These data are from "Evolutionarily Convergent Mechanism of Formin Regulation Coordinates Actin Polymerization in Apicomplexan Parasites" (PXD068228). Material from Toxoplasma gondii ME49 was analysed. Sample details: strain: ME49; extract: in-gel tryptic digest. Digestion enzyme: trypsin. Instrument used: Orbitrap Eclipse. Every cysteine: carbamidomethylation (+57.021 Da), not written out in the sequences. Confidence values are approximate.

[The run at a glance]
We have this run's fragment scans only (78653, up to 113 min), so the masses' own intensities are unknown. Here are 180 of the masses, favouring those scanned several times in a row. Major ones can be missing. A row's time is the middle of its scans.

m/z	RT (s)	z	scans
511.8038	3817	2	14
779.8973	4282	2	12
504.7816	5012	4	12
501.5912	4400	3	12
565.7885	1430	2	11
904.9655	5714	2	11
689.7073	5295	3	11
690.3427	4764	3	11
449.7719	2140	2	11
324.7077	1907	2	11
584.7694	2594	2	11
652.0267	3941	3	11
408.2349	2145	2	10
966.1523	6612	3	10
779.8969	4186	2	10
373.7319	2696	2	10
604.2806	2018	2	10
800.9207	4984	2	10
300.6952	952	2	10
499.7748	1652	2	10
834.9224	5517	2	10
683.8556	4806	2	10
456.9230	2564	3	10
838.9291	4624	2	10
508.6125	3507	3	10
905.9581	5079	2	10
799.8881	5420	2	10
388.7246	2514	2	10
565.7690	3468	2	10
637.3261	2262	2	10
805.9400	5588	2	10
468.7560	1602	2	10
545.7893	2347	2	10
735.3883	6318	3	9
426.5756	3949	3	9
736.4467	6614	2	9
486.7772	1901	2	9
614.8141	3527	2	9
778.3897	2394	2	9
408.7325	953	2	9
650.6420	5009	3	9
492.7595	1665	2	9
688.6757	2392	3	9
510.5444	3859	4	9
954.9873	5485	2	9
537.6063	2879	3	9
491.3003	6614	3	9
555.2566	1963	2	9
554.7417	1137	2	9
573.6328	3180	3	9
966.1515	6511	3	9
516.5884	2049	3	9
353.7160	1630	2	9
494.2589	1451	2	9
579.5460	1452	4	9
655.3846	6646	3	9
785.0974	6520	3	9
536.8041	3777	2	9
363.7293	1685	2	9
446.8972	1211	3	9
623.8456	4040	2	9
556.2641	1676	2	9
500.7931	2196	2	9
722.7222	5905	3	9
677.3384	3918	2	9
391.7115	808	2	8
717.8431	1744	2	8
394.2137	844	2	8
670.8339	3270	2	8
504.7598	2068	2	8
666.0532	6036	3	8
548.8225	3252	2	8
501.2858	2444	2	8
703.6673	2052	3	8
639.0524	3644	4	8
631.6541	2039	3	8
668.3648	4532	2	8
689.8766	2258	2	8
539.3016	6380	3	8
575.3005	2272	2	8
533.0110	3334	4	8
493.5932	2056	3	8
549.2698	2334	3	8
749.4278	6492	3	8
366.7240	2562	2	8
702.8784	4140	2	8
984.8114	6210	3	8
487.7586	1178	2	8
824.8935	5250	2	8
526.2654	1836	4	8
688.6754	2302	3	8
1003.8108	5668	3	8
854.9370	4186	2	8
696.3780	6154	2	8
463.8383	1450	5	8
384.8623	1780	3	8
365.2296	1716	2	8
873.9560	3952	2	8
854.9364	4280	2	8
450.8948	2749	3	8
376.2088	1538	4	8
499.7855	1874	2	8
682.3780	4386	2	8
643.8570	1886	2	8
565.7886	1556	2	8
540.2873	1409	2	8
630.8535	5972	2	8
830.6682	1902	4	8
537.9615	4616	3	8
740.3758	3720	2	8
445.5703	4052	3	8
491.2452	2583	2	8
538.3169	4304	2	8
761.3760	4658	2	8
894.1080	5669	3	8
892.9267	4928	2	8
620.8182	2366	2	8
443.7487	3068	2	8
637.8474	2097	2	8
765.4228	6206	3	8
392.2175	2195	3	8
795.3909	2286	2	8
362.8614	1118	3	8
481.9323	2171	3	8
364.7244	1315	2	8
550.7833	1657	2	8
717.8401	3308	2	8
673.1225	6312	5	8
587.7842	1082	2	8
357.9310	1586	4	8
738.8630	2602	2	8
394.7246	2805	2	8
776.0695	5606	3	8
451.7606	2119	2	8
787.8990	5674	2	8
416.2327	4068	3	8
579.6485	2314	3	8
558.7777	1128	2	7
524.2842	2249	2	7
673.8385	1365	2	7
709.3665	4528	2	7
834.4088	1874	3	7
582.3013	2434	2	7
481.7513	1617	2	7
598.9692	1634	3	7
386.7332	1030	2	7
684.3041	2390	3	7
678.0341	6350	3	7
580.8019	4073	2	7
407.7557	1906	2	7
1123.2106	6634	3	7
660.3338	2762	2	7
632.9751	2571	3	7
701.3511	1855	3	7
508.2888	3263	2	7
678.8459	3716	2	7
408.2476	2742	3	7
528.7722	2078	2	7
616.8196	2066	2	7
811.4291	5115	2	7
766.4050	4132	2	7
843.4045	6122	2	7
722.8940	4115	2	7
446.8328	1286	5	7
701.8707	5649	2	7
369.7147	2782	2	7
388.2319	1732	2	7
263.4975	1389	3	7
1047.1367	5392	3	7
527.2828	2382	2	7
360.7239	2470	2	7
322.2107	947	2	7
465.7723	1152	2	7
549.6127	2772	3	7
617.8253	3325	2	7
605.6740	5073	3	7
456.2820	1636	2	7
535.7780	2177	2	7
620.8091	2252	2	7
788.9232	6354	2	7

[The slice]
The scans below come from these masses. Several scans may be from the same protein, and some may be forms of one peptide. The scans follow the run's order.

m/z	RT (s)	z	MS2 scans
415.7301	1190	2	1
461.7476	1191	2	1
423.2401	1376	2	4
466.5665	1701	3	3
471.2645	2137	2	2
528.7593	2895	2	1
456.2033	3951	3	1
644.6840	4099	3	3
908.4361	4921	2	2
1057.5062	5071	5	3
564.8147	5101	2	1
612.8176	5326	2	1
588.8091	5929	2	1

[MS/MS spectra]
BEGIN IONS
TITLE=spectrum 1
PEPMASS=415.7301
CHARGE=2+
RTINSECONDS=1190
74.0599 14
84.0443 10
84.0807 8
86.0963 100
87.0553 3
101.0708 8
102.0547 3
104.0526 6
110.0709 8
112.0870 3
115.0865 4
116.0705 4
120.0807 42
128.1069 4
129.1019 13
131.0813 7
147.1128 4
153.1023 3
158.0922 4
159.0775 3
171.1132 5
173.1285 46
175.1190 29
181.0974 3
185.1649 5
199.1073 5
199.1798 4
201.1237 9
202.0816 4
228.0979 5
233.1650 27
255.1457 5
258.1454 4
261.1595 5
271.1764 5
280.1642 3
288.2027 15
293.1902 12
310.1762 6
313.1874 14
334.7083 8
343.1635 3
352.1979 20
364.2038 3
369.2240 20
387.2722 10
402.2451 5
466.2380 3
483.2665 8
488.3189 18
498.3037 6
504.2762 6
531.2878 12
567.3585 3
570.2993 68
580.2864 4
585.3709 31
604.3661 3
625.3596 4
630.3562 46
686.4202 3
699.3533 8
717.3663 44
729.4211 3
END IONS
Likeliest peptide: IFSNPPR
Confidence: 0.99
Ions assigned: 175.1190 y1 +R; 369.2240 y3 +PP; 483.2665 y4 +N; 570.2993 y5 +S; 717.3663 y6 +F; 261.1595 b2 +IF; 158.0922 y1-NH3; 255.1457 y2-NH3; 352.1979 y3-NH3; 466.2380 y4-NH3; 699.3533 y6-H2O; 233.1650 a2; 202.0816 int SN; 86.0963 imm(L/I); 87.0553 imm(N); 112.0870 imm(R-NH3); 120.0807 imm(F)
Another precursor seems to contribute: GSTPTVLR, 2+, precursor 415.74. Ions: 288.2027 y2; 343.1635 b4; 387.2722 y3; 488.3189 y4; 585.3709 y5; 686.4202 y6

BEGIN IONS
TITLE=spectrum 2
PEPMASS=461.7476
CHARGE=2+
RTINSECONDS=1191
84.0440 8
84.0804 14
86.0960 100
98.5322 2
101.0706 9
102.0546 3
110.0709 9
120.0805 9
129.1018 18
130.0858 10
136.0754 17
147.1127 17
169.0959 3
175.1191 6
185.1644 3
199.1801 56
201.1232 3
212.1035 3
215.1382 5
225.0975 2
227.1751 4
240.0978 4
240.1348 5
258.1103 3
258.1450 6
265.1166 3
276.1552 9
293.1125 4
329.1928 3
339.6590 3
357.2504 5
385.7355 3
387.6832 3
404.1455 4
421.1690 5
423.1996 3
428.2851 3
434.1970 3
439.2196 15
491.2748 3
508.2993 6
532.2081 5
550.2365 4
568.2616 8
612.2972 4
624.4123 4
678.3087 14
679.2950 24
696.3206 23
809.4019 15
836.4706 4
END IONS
Likeliest peptide: LIQEYEK
Confidence: 0.99
Ions assigned: 147.1127 y1 +K; 276.1552 y2 +E; 439.2196 y3 +Y; 568.2616 y4 +E; 696.3206 y5 +Q; 809.4019 y6 +I; 227.1751 b2 +LI; 129.1018 y1-H2O; 130.0858 y1-NH3; 258.1450 y2-H2O; 678.3087 y5-H2O; 679.2950 y5-NH3; 339.6590 y5-H2O²⁺; 199.1801 a2; 240.0978 int QE-H2O; 258.1103 int QE; 265.1166 int EY-CO; 293.1125 int EY; 421.1690 int QEY; 84.0440 imm(E-H2O); 84.0804 imm(K-NH3); 86.0960 imm(L/I); 101.0706 imm(Q); 102.0546 imm(E); 136.0754 imm(Y)

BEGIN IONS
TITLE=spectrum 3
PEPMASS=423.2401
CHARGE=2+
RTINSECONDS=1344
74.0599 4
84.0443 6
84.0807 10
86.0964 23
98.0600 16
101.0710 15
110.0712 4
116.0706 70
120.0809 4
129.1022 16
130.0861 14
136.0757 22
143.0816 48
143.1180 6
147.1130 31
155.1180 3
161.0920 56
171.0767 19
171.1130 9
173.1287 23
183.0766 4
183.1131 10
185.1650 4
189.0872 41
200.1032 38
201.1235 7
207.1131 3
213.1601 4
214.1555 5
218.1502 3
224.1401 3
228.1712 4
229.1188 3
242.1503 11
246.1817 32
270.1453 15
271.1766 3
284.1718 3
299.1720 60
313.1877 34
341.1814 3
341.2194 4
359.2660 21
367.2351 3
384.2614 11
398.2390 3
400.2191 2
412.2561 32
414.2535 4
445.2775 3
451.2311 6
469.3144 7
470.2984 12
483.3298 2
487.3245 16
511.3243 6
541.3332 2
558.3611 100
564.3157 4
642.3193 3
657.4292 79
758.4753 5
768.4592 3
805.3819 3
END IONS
Likeliest peptide: VAAASIDAK
Confidence: 0.75
Competing matches: something unlisted (0.25)
Ions assigned: 147.1130 y1 +K; 218.1502 y2 +A; 171.1130 b2 +VA; 242.1503 b3 +A; 313.1877 b4 +A; 400.2191 b5 +S; 129.1022 y1-H2O; 130.0861 y1-NH3; 201.1235 y2-NH3; 224.1401 b3-H2O; 143.1180 a2; 214.1555 a3; 84.0807 imm(K-NH3); 86.0964 imm(L/I)
Another precursor seems to contribute: STVAQIVK, 2+, precursor 423.26. Ions: 189.0872 b2; 246.1817 y2; 359.2660 y3; 487.3245 y4; 558.3611 y5; 657.4292 y6; 758.4753 y7

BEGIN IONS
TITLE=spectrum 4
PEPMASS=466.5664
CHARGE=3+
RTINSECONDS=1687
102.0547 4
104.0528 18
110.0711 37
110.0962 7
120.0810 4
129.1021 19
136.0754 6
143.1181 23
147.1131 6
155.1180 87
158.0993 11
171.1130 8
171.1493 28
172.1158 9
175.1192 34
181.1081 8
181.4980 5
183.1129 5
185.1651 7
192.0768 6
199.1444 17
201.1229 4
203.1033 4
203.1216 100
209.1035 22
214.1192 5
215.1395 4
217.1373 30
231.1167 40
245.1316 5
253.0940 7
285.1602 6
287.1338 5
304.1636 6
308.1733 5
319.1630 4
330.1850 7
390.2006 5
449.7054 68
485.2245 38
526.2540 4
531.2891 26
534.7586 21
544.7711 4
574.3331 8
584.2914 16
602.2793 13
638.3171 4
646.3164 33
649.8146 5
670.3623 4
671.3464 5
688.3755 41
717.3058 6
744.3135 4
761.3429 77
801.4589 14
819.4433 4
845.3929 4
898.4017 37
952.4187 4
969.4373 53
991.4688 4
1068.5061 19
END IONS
Likeliest peptide: VMVVAHDDNIER
Confidence: 0.99
Ions assigned: 175.1192 y1 +R; 304.1636 y2 +E; 531.2891 y4 +NI; 646.3164 y5 +D; 761.3429 y6 +D; 898.4017 y7 +H; 449.7054 y7²⁺; 969.4373 y8 +A; 485.2245 y8²⁺; 1068.5061 y9 +V; 534.7586 y9²⁺; 584.2914 y10²⁺ +V; 649.8146 y11²⁺ +M; 231.1167 b2 +VM; 330.1850 b3 +V; 287.1338 y2-NH3; 744.3135 y6-NH3; 952.4187 y8-NH3; 203.1216 a2; 143.1181 int VA-CO; 171.1130 int VA; 171.1493 int VV-CO; 181.1081 int AH-CO; 199.1444 int VV; 209.1035 int AH; 253.0940 int HD; 308.1733 int VAH; 102.0547 imm(E); 104.0528 imm(M); 110.0711 imm(H)

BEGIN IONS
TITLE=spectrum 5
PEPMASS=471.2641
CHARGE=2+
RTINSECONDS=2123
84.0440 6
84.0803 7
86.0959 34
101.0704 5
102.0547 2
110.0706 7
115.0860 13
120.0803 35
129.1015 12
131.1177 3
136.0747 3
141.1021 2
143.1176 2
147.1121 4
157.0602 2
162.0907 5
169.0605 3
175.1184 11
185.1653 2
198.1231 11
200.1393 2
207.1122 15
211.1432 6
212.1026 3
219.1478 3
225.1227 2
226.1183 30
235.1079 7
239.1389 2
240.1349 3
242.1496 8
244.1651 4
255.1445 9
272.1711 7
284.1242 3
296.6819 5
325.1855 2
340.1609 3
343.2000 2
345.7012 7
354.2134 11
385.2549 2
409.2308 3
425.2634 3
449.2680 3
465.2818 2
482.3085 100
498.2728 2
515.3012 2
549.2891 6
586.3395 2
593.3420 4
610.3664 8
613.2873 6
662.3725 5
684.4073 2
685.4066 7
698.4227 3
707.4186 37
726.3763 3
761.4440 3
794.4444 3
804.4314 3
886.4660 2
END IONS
Likeliest peptide: FSPQPLPR
Confidence: 0.99
Ions assigned: 175.1184 y1 +R; 272.1711 y2 +P; 385.2549 y3 +L; 482.3085 y4 +P; 610.3664 y5 +Q; 707.4186 y6 +P; 354.2134 y6²⁺; 794.4444 y7 +S; 235.1079 b2 +FS; 255.1445 y2-NH3; 465.2818 y4-NH3; 593.3420 y5-NH3; 345.7012 y6-NH3²⁺; 207.1122 a2; 198.1231 int PQ-CO; 211.1432 int PL; 226.1183 int PQ; 84.0440 imm(Q-NH3); 86.0959 imm(L/I); 101.0704 imm(Q); 120.0803 imm(F)

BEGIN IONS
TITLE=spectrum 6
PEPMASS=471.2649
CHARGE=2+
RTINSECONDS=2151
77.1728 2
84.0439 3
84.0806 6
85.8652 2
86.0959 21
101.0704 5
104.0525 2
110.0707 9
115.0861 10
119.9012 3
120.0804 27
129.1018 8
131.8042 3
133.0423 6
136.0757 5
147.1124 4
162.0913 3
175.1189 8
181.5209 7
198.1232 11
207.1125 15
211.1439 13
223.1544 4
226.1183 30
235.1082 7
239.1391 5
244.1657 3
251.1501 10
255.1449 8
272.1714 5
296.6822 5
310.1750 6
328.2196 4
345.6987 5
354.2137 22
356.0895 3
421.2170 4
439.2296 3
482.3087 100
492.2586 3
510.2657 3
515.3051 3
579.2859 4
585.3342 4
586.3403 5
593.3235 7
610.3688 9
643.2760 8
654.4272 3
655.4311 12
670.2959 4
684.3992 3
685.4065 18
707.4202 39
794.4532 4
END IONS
Same precursor as scan 5 and at about the same time. Shared peaks include that scan's b2, y1, y2, y4, y5, y6, y6²⁺ and y7.
Likeliest peptide: FSPQPLPR
Confidence: 0.99
Ions assigned: 175.1189 y1 +R; 272.1714 y2 +P; 482.3087 y4 +PL; 610.3688 y5 +Q; 707.4202 y6 +P; 354.2137 y6²⁺; 794.4532 y7 +S; 235.1082 b2 +FS; 255.1449 y2-NH3; 345.6987 y6-NH3²⁺; 207.1125 a2; 198.1232 int PQ-CO; 211.1439 int PL; 226.1183 int PQ; 84.0439 imm(Q-NH3); 86.0959 imm(L/I); 101.0704 imm(Q); 120.0804 imm(F)

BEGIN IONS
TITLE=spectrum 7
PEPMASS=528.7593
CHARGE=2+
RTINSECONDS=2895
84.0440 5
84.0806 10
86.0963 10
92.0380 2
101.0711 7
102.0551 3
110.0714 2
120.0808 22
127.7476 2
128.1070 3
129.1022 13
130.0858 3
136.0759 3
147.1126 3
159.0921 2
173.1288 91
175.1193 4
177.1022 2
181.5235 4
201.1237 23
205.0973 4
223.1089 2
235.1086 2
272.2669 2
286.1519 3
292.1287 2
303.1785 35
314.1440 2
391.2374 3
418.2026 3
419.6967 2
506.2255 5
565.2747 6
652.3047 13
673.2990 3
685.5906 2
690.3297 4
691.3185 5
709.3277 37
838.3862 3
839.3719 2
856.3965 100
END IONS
Likeliest peptide: TVFGSFDQR
Confidence: 0.99
Ions assigned: 175.1193 y1 +R; 303.1785 y2 +Q; 418.2026 y3 +D; 565.2747 y4 +F; 652.3047 y5 +S; 709.3277 y6 +G; 856.3965 y7 +F; 201.1237 b2 +TV; 286.1519 y2-NH3; 691.3185 y6-H2O; 838.3862 y7-H2O; 839.3719 y7-NH3; 419.6967 y7-H2O²⁺; 173.1288 a2; 177.1022 int FG-CO; 205.0973 int FG; 235.1086 int SF; 292.1287 int FGS; 84.0440 imm(Q-NH3); 101.0711 imm(Q); 120.0808 imm(F)

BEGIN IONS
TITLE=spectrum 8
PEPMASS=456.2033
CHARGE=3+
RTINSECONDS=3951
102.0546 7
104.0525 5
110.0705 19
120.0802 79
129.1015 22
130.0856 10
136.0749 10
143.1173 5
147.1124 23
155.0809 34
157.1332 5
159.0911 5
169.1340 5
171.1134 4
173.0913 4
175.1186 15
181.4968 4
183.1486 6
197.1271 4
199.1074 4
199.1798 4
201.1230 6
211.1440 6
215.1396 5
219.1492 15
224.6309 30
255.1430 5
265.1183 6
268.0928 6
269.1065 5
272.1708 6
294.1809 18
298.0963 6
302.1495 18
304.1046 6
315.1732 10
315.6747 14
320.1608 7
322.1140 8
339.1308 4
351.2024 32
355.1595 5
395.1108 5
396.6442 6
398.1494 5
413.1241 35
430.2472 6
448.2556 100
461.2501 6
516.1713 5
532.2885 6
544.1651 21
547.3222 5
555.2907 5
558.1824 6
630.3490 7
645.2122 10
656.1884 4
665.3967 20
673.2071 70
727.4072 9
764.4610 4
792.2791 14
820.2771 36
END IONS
Likeliest peptide: DCHMEFVPGFK
Confidence: 0.99
Ions assigned: 147.1124 y1 +K; 294.1809 y2 +F; 351.2024 y3 +G; 448.2556 y4 +P; 224.6309 y4²⁺; 547.3222 y5 +V; 413.1241 b3 +DCH; 544.1651 b4 +M; 673.2071 b5 +E; 820.2771 b6 +F; 129.1015 y1-H2O; 130.0856 y1-NH3; 430.2472 y4-H2O; 395.1108 b3-H2O; 516.1713 a4; 645.2122 a5; 792.2791 a6; 155.0809 int PG; 169.1340 int VP-CO; 197.1271 int VP; 269.1065 int HM; 298.0963 int CH; 302.1495 int PGF; 398.1494 int HME; 558.1824 int CHME; 102.0546 imm(E); 104.0525 imm(M); 110.0705 imm(H); 120.0802 imm(F)

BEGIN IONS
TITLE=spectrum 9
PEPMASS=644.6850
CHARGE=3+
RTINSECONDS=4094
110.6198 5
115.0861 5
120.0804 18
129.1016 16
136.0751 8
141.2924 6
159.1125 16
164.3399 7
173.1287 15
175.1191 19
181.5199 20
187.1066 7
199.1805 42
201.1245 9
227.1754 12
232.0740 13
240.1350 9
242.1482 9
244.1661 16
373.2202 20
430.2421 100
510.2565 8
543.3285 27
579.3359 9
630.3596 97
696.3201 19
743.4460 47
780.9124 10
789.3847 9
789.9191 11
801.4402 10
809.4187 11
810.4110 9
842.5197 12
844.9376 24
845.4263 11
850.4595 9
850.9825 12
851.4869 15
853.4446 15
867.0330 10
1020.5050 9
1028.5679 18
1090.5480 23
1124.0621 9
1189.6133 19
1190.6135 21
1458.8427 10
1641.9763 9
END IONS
Likeliest peptide: LIQEYEKDAVISIGPTR
Confidence: 0.99
Ions assigned: 175.1191 y1 +R; 373.2202 y3 +PT; 430.2421 y4 +G; 543.3285 y5 +I; 630.3596 y6 +S; 743.4460 y7 +I; 842.5197 y8 +V; 1028.5679 y10 +DA; 853.4446 y15²⁺; 227.1754 b2 +LI; 510.2565 b8²⁺; 1090.5480 b9 +A; 1189.6133 b10 +V; 844.9376 y15-NH3²⁺; 199.1805 a2; 173.1287 int IS-CO; 201.1245 int IS; 136.0751 imm(Y); 1190.6135 b10 13C

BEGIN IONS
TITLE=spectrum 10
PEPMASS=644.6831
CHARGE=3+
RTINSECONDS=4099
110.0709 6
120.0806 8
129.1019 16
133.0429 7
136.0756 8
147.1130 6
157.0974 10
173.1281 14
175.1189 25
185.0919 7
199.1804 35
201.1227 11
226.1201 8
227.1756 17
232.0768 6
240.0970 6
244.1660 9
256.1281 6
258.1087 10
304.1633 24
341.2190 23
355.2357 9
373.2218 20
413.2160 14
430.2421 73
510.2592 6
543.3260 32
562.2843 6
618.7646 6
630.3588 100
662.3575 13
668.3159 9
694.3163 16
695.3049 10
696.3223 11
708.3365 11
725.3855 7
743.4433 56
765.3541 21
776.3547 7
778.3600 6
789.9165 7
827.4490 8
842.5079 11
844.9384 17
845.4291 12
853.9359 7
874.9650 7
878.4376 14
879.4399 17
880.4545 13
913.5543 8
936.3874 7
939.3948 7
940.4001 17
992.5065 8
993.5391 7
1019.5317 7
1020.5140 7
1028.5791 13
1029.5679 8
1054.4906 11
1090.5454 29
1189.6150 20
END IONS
Same precursor as scan 9 and at about the same time. The peaks in common include that scan's y1, y3, y4, y5, y6, y7, y8 and y10.
Likeliest peptide: LIQEYEKDAVISIGPTR
Confidence: 0.90
Ions assigned: 175.1189 y1 +R; 373.2218 y3 +PT; 430.2421 y4 +G; 543.3260 y5 +I; 630.3588 y6 +S; 743.4433 y7 +I; 842.5079 y8 +V; 913.5543 y9 +A; 1028.5791 y10 +D; 227.1756 b2 +LI; 355.2357 b3 +Q; 510.2592 b8²⁺; 1090.5454 b9 +A; 1189.6150 b10 +V; 413.2160 y4-NH3; 844.9384 y15-NH3²⁺; 199.1804 a2; 173.1281 int IS-CO; 201.1227 int IS; 240.0970 int QE-H2O; 256.1281 int GPT; 258.1087 int QE; 136.0756 imm(Y)

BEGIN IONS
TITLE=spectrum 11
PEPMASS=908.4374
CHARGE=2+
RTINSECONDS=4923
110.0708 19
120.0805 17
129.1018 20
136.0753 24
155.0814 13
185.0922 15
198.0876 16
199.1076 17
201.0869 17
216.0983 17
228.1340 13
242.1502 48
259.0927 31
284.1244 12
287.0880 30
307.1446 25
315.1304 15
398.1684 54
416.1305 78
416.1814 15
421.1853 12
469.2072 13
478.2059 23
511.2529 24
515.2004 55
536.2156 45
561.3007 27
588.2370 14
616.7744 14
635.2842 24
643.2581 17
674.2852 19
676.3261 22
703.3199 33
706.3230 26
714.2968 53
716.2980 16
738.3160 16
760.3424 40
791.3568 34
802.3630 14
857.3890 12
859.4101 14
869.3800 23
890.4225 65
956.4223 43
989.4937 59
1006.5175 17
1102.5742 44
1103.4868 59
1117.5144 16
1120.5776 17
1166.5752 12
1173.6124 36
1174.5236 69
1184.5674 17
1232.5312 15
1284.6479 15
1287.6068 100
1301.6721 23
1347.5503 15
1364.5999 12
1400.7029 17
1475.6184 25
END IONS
Likeliest peptide: AENTILAFSYAVNDCK
Confidence: 0.99
Ions assigned: 307.1446 y2 +CK; 536.2156 y4 +ND; 635.2842 y5 +V; 706.3230 y6 +A; 869.3800 y7 +Y; 956.4223 y8 +S; 1103.4868 y9 +F; 1174.5236 y10 +A; 1287.6068 y11 +L; 1400.7029 y12 +I; 201.0869 b2 +AE; 315.1304 b3 +N; 416.1814 b4 +T; 129.1018 y1-H2O; 398.1684 b4-H2O; 511.2529 b5-H2O; 469.2072 int AFSY; 120.0805 imm(F); 136.0753 imm(Y)

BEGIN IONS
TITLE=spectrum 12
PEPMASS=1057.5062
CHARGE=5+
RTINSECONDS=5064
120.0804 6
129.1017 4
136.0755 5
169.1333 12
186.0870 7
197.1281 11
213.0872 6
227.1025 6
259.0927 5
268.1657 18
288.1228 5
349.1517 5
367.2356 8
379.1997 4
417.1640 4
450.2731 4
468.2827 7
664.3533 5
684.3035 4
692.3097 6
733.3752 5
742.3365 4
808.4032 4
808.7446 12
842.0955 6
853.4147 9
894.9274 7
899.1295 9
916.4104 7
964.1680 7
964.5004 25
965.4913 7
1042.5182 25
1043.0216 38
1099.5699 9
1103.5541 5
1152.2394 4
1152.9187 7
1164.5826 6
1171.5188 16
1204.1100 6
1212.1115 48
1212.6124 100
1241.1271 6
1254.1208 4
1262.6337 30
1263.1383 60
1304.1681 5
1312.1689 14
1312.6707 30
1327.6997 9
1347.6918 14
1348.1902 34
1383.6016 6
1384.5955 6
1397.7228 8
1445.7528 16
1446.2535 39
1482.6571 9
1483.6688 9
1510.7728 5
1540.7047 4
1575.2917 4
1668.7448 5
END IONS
Likeliest peptide: none found

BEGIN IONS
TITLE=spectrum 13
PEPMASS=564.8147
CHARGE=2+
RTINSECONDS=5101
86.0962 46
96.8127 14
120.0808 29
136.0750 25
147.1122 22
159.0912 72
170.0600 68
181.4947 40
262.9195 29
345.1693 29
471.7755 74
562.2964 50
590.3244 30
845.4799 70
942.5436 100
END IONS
Likeliest peptide: WPGLLWQTK
Confidence: 0.99
Ions assigned: 147.1122 y1 +K; 562.2964 y4 +WQT; 845.4799 y7 +GLL; 942.5436 y8 +P; 471.7755 y8²⁺; 86.0962 imm(L/I); 159.0912 imm(W)

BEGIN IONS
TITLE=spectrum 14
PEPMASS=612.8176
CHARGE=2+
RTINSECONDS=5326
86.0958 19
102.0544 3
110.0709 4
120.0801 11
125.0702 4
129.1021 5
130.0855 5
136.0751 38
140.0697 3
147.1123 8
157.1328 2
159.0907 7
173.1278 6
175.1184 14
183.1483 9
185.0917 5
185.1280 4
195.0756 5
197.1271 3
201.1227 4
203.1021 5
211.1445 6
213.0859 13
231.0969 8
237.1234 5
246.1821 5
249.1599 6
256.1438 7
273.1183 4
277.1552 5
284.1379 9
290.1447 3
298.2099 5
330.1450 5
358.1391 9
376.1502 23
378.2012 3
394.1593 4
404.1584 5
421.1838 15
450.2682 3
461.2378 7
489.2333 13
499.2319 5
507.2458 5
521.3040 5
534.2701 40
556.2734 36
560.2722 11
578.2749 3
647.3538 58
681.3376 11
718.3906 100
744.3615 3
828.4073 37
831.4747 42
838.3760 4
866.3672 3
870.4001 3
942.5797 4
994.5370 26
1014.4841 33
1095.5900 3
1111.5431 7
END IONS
Likeliest peptide: LPWFCAGFVK
Confidence: 0.99
Ions assigned: 147.1123 y1 +K; 246.1821 y2 +V; 450.2682 y4 +GF; 521.3040 y5 +A; 681.3376 y6 +C; 828.4073 y7 +F; 1014.4841 y8 +W; 1111.5431 y9 +P; 556.2734 y9²⁺; 211.1445 b2 +LP; 129.1021 y1-H2O; 130.0855 y1-NH3; 499.2319 y8-NH3²⁺; 183.1483 a2; 86.0958 imm(L/I); 120.0801 imm(F); 159.0907 imm(W)

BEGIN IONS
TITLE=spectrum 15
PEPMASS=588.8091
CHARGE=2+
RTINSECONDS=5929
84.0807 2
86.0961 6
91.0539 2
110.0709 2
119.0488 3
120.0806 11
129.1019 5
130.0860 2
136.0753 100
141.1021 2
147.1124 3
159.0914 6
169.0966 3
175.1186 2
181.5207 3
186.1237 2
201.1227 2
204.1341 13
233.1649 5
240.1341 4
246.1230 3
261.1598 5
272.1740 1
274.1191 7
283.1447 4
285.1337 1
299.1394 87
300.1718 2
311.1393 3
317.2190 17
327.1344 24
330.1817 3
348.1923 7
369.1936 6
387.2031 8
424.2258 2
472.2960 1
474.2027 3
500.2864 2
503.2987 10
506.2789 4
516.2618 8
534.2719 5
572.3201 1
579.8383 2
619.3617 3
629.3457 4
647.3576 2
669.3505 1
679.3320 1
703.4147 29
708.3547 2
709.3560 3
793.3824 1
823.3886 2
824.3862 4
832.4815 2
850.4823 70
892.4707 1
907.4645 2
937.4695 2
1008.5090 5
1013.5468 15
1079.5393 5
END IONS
Likeliest peptide: YYFLSWLGK
Confidence: 0.99
Ions assigned: 147.1124 y1 +K; 204.1341 y2 +G; 317.2190 y3 +L; 503.2987 y4 +W; 703.4147 y6 +LS; 850.4823 y7 +F; 1013.5468 y8 +Y; 327.1344 b2 +YY; 474.2027 b3 +F; 129.1019 y1-H2O; 130.0860 y1-NH3; 186.1237 y2-H2O; 572.3201 y5-H2O; 299.1394 a2; 201.1227 int LS; 233.1649 int FL-CO; 246.1230 int SW-CO; 261.1598 int FL; 272.1740 int WL-CO; 274.1191 int SW; 283.1447 int YF-CO; 300.1718 int WL; 311.1393 int YF; 330.1817 int FLS-H2O; 348.1923 int FLS; 369.1936 int LSW-H2O; 387.2031 int LSW; 424.2258 int YFL; 500.2864 int LSWL; 534.2719 int FLSW; 84.0807 imm(K-NH3); 86.0961 imm(L/I); 120.0806 imm(F); 136.0753 imm(Y); 159.0914 imm(W)

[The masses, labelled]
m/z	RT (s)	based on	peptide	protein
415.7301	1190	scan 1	IFSNPPR	Glycerophosphodiester phosphodiesterase family protein (S8F6R9)
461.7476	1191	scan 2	LIQEYEK	Glycerophosphodiester phosphodiesterase family protein (S8F6R9)
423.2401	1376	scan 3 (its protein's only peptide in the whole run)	VAAASIDAK (uncertain)	WD domain, G-beta repeat-containing protein (S8G9W4), if the peptide is right (rests on one peptide)
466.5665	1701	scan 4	VMVVAHDDNIER	Glycerophosphodiester phosphodiesterase family protein (S8F6R9)
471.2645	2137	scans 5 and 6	FSPQPLPR	Glycerophosphodiester phosphodiesterase family protein (S8F6R9)
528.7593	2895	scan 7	TVFGSFDQR	Glycerophosphodiester phosphodiesterase family protein (S8F6R9)
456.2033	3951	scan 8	DCHMEFVPGFK	Glycerophosphodiester phosphodiesterase family protein (S8F6R9)
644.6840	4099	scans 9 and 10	LIQEYEKDAVISIGPTR	Glycerophosphodiester phosphodiesterase family protein (S8F6R9)
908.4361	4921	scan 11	AENTILAFSYAVNDCK	Glycerophosphodiester phosphodiesterase family protein (S8F6R9)
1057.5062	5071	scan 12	not assigned	-
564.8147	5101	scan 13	WPGLLWQTK	Glycerophosphodiester phosphodiesterase family protein (S8F6R9)
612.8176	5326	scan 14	LPWFCAGFVK	Glycerophosphodiester phosphodiesterase family protein (S8F6R9)
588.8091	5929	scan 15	YYFLSWLGK	Glycerophosphodiester phosphodiesterase family protein (S8F6R9)

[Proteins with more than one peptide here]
- Scans 1, 2, 4, 5, 6, 7, 8, 9, 10, 11, 13, 14 and 15: 11 peptides of Glycerophosphodiester phosphodiesterase family protein (TGME49_256090, S8F6R9). These scans cover residues 40-48, 50-56, 68-83, 98-109, 136-146, 152-159, 201-209, 213-229, 259-267 and 276-285 of its 367 residues.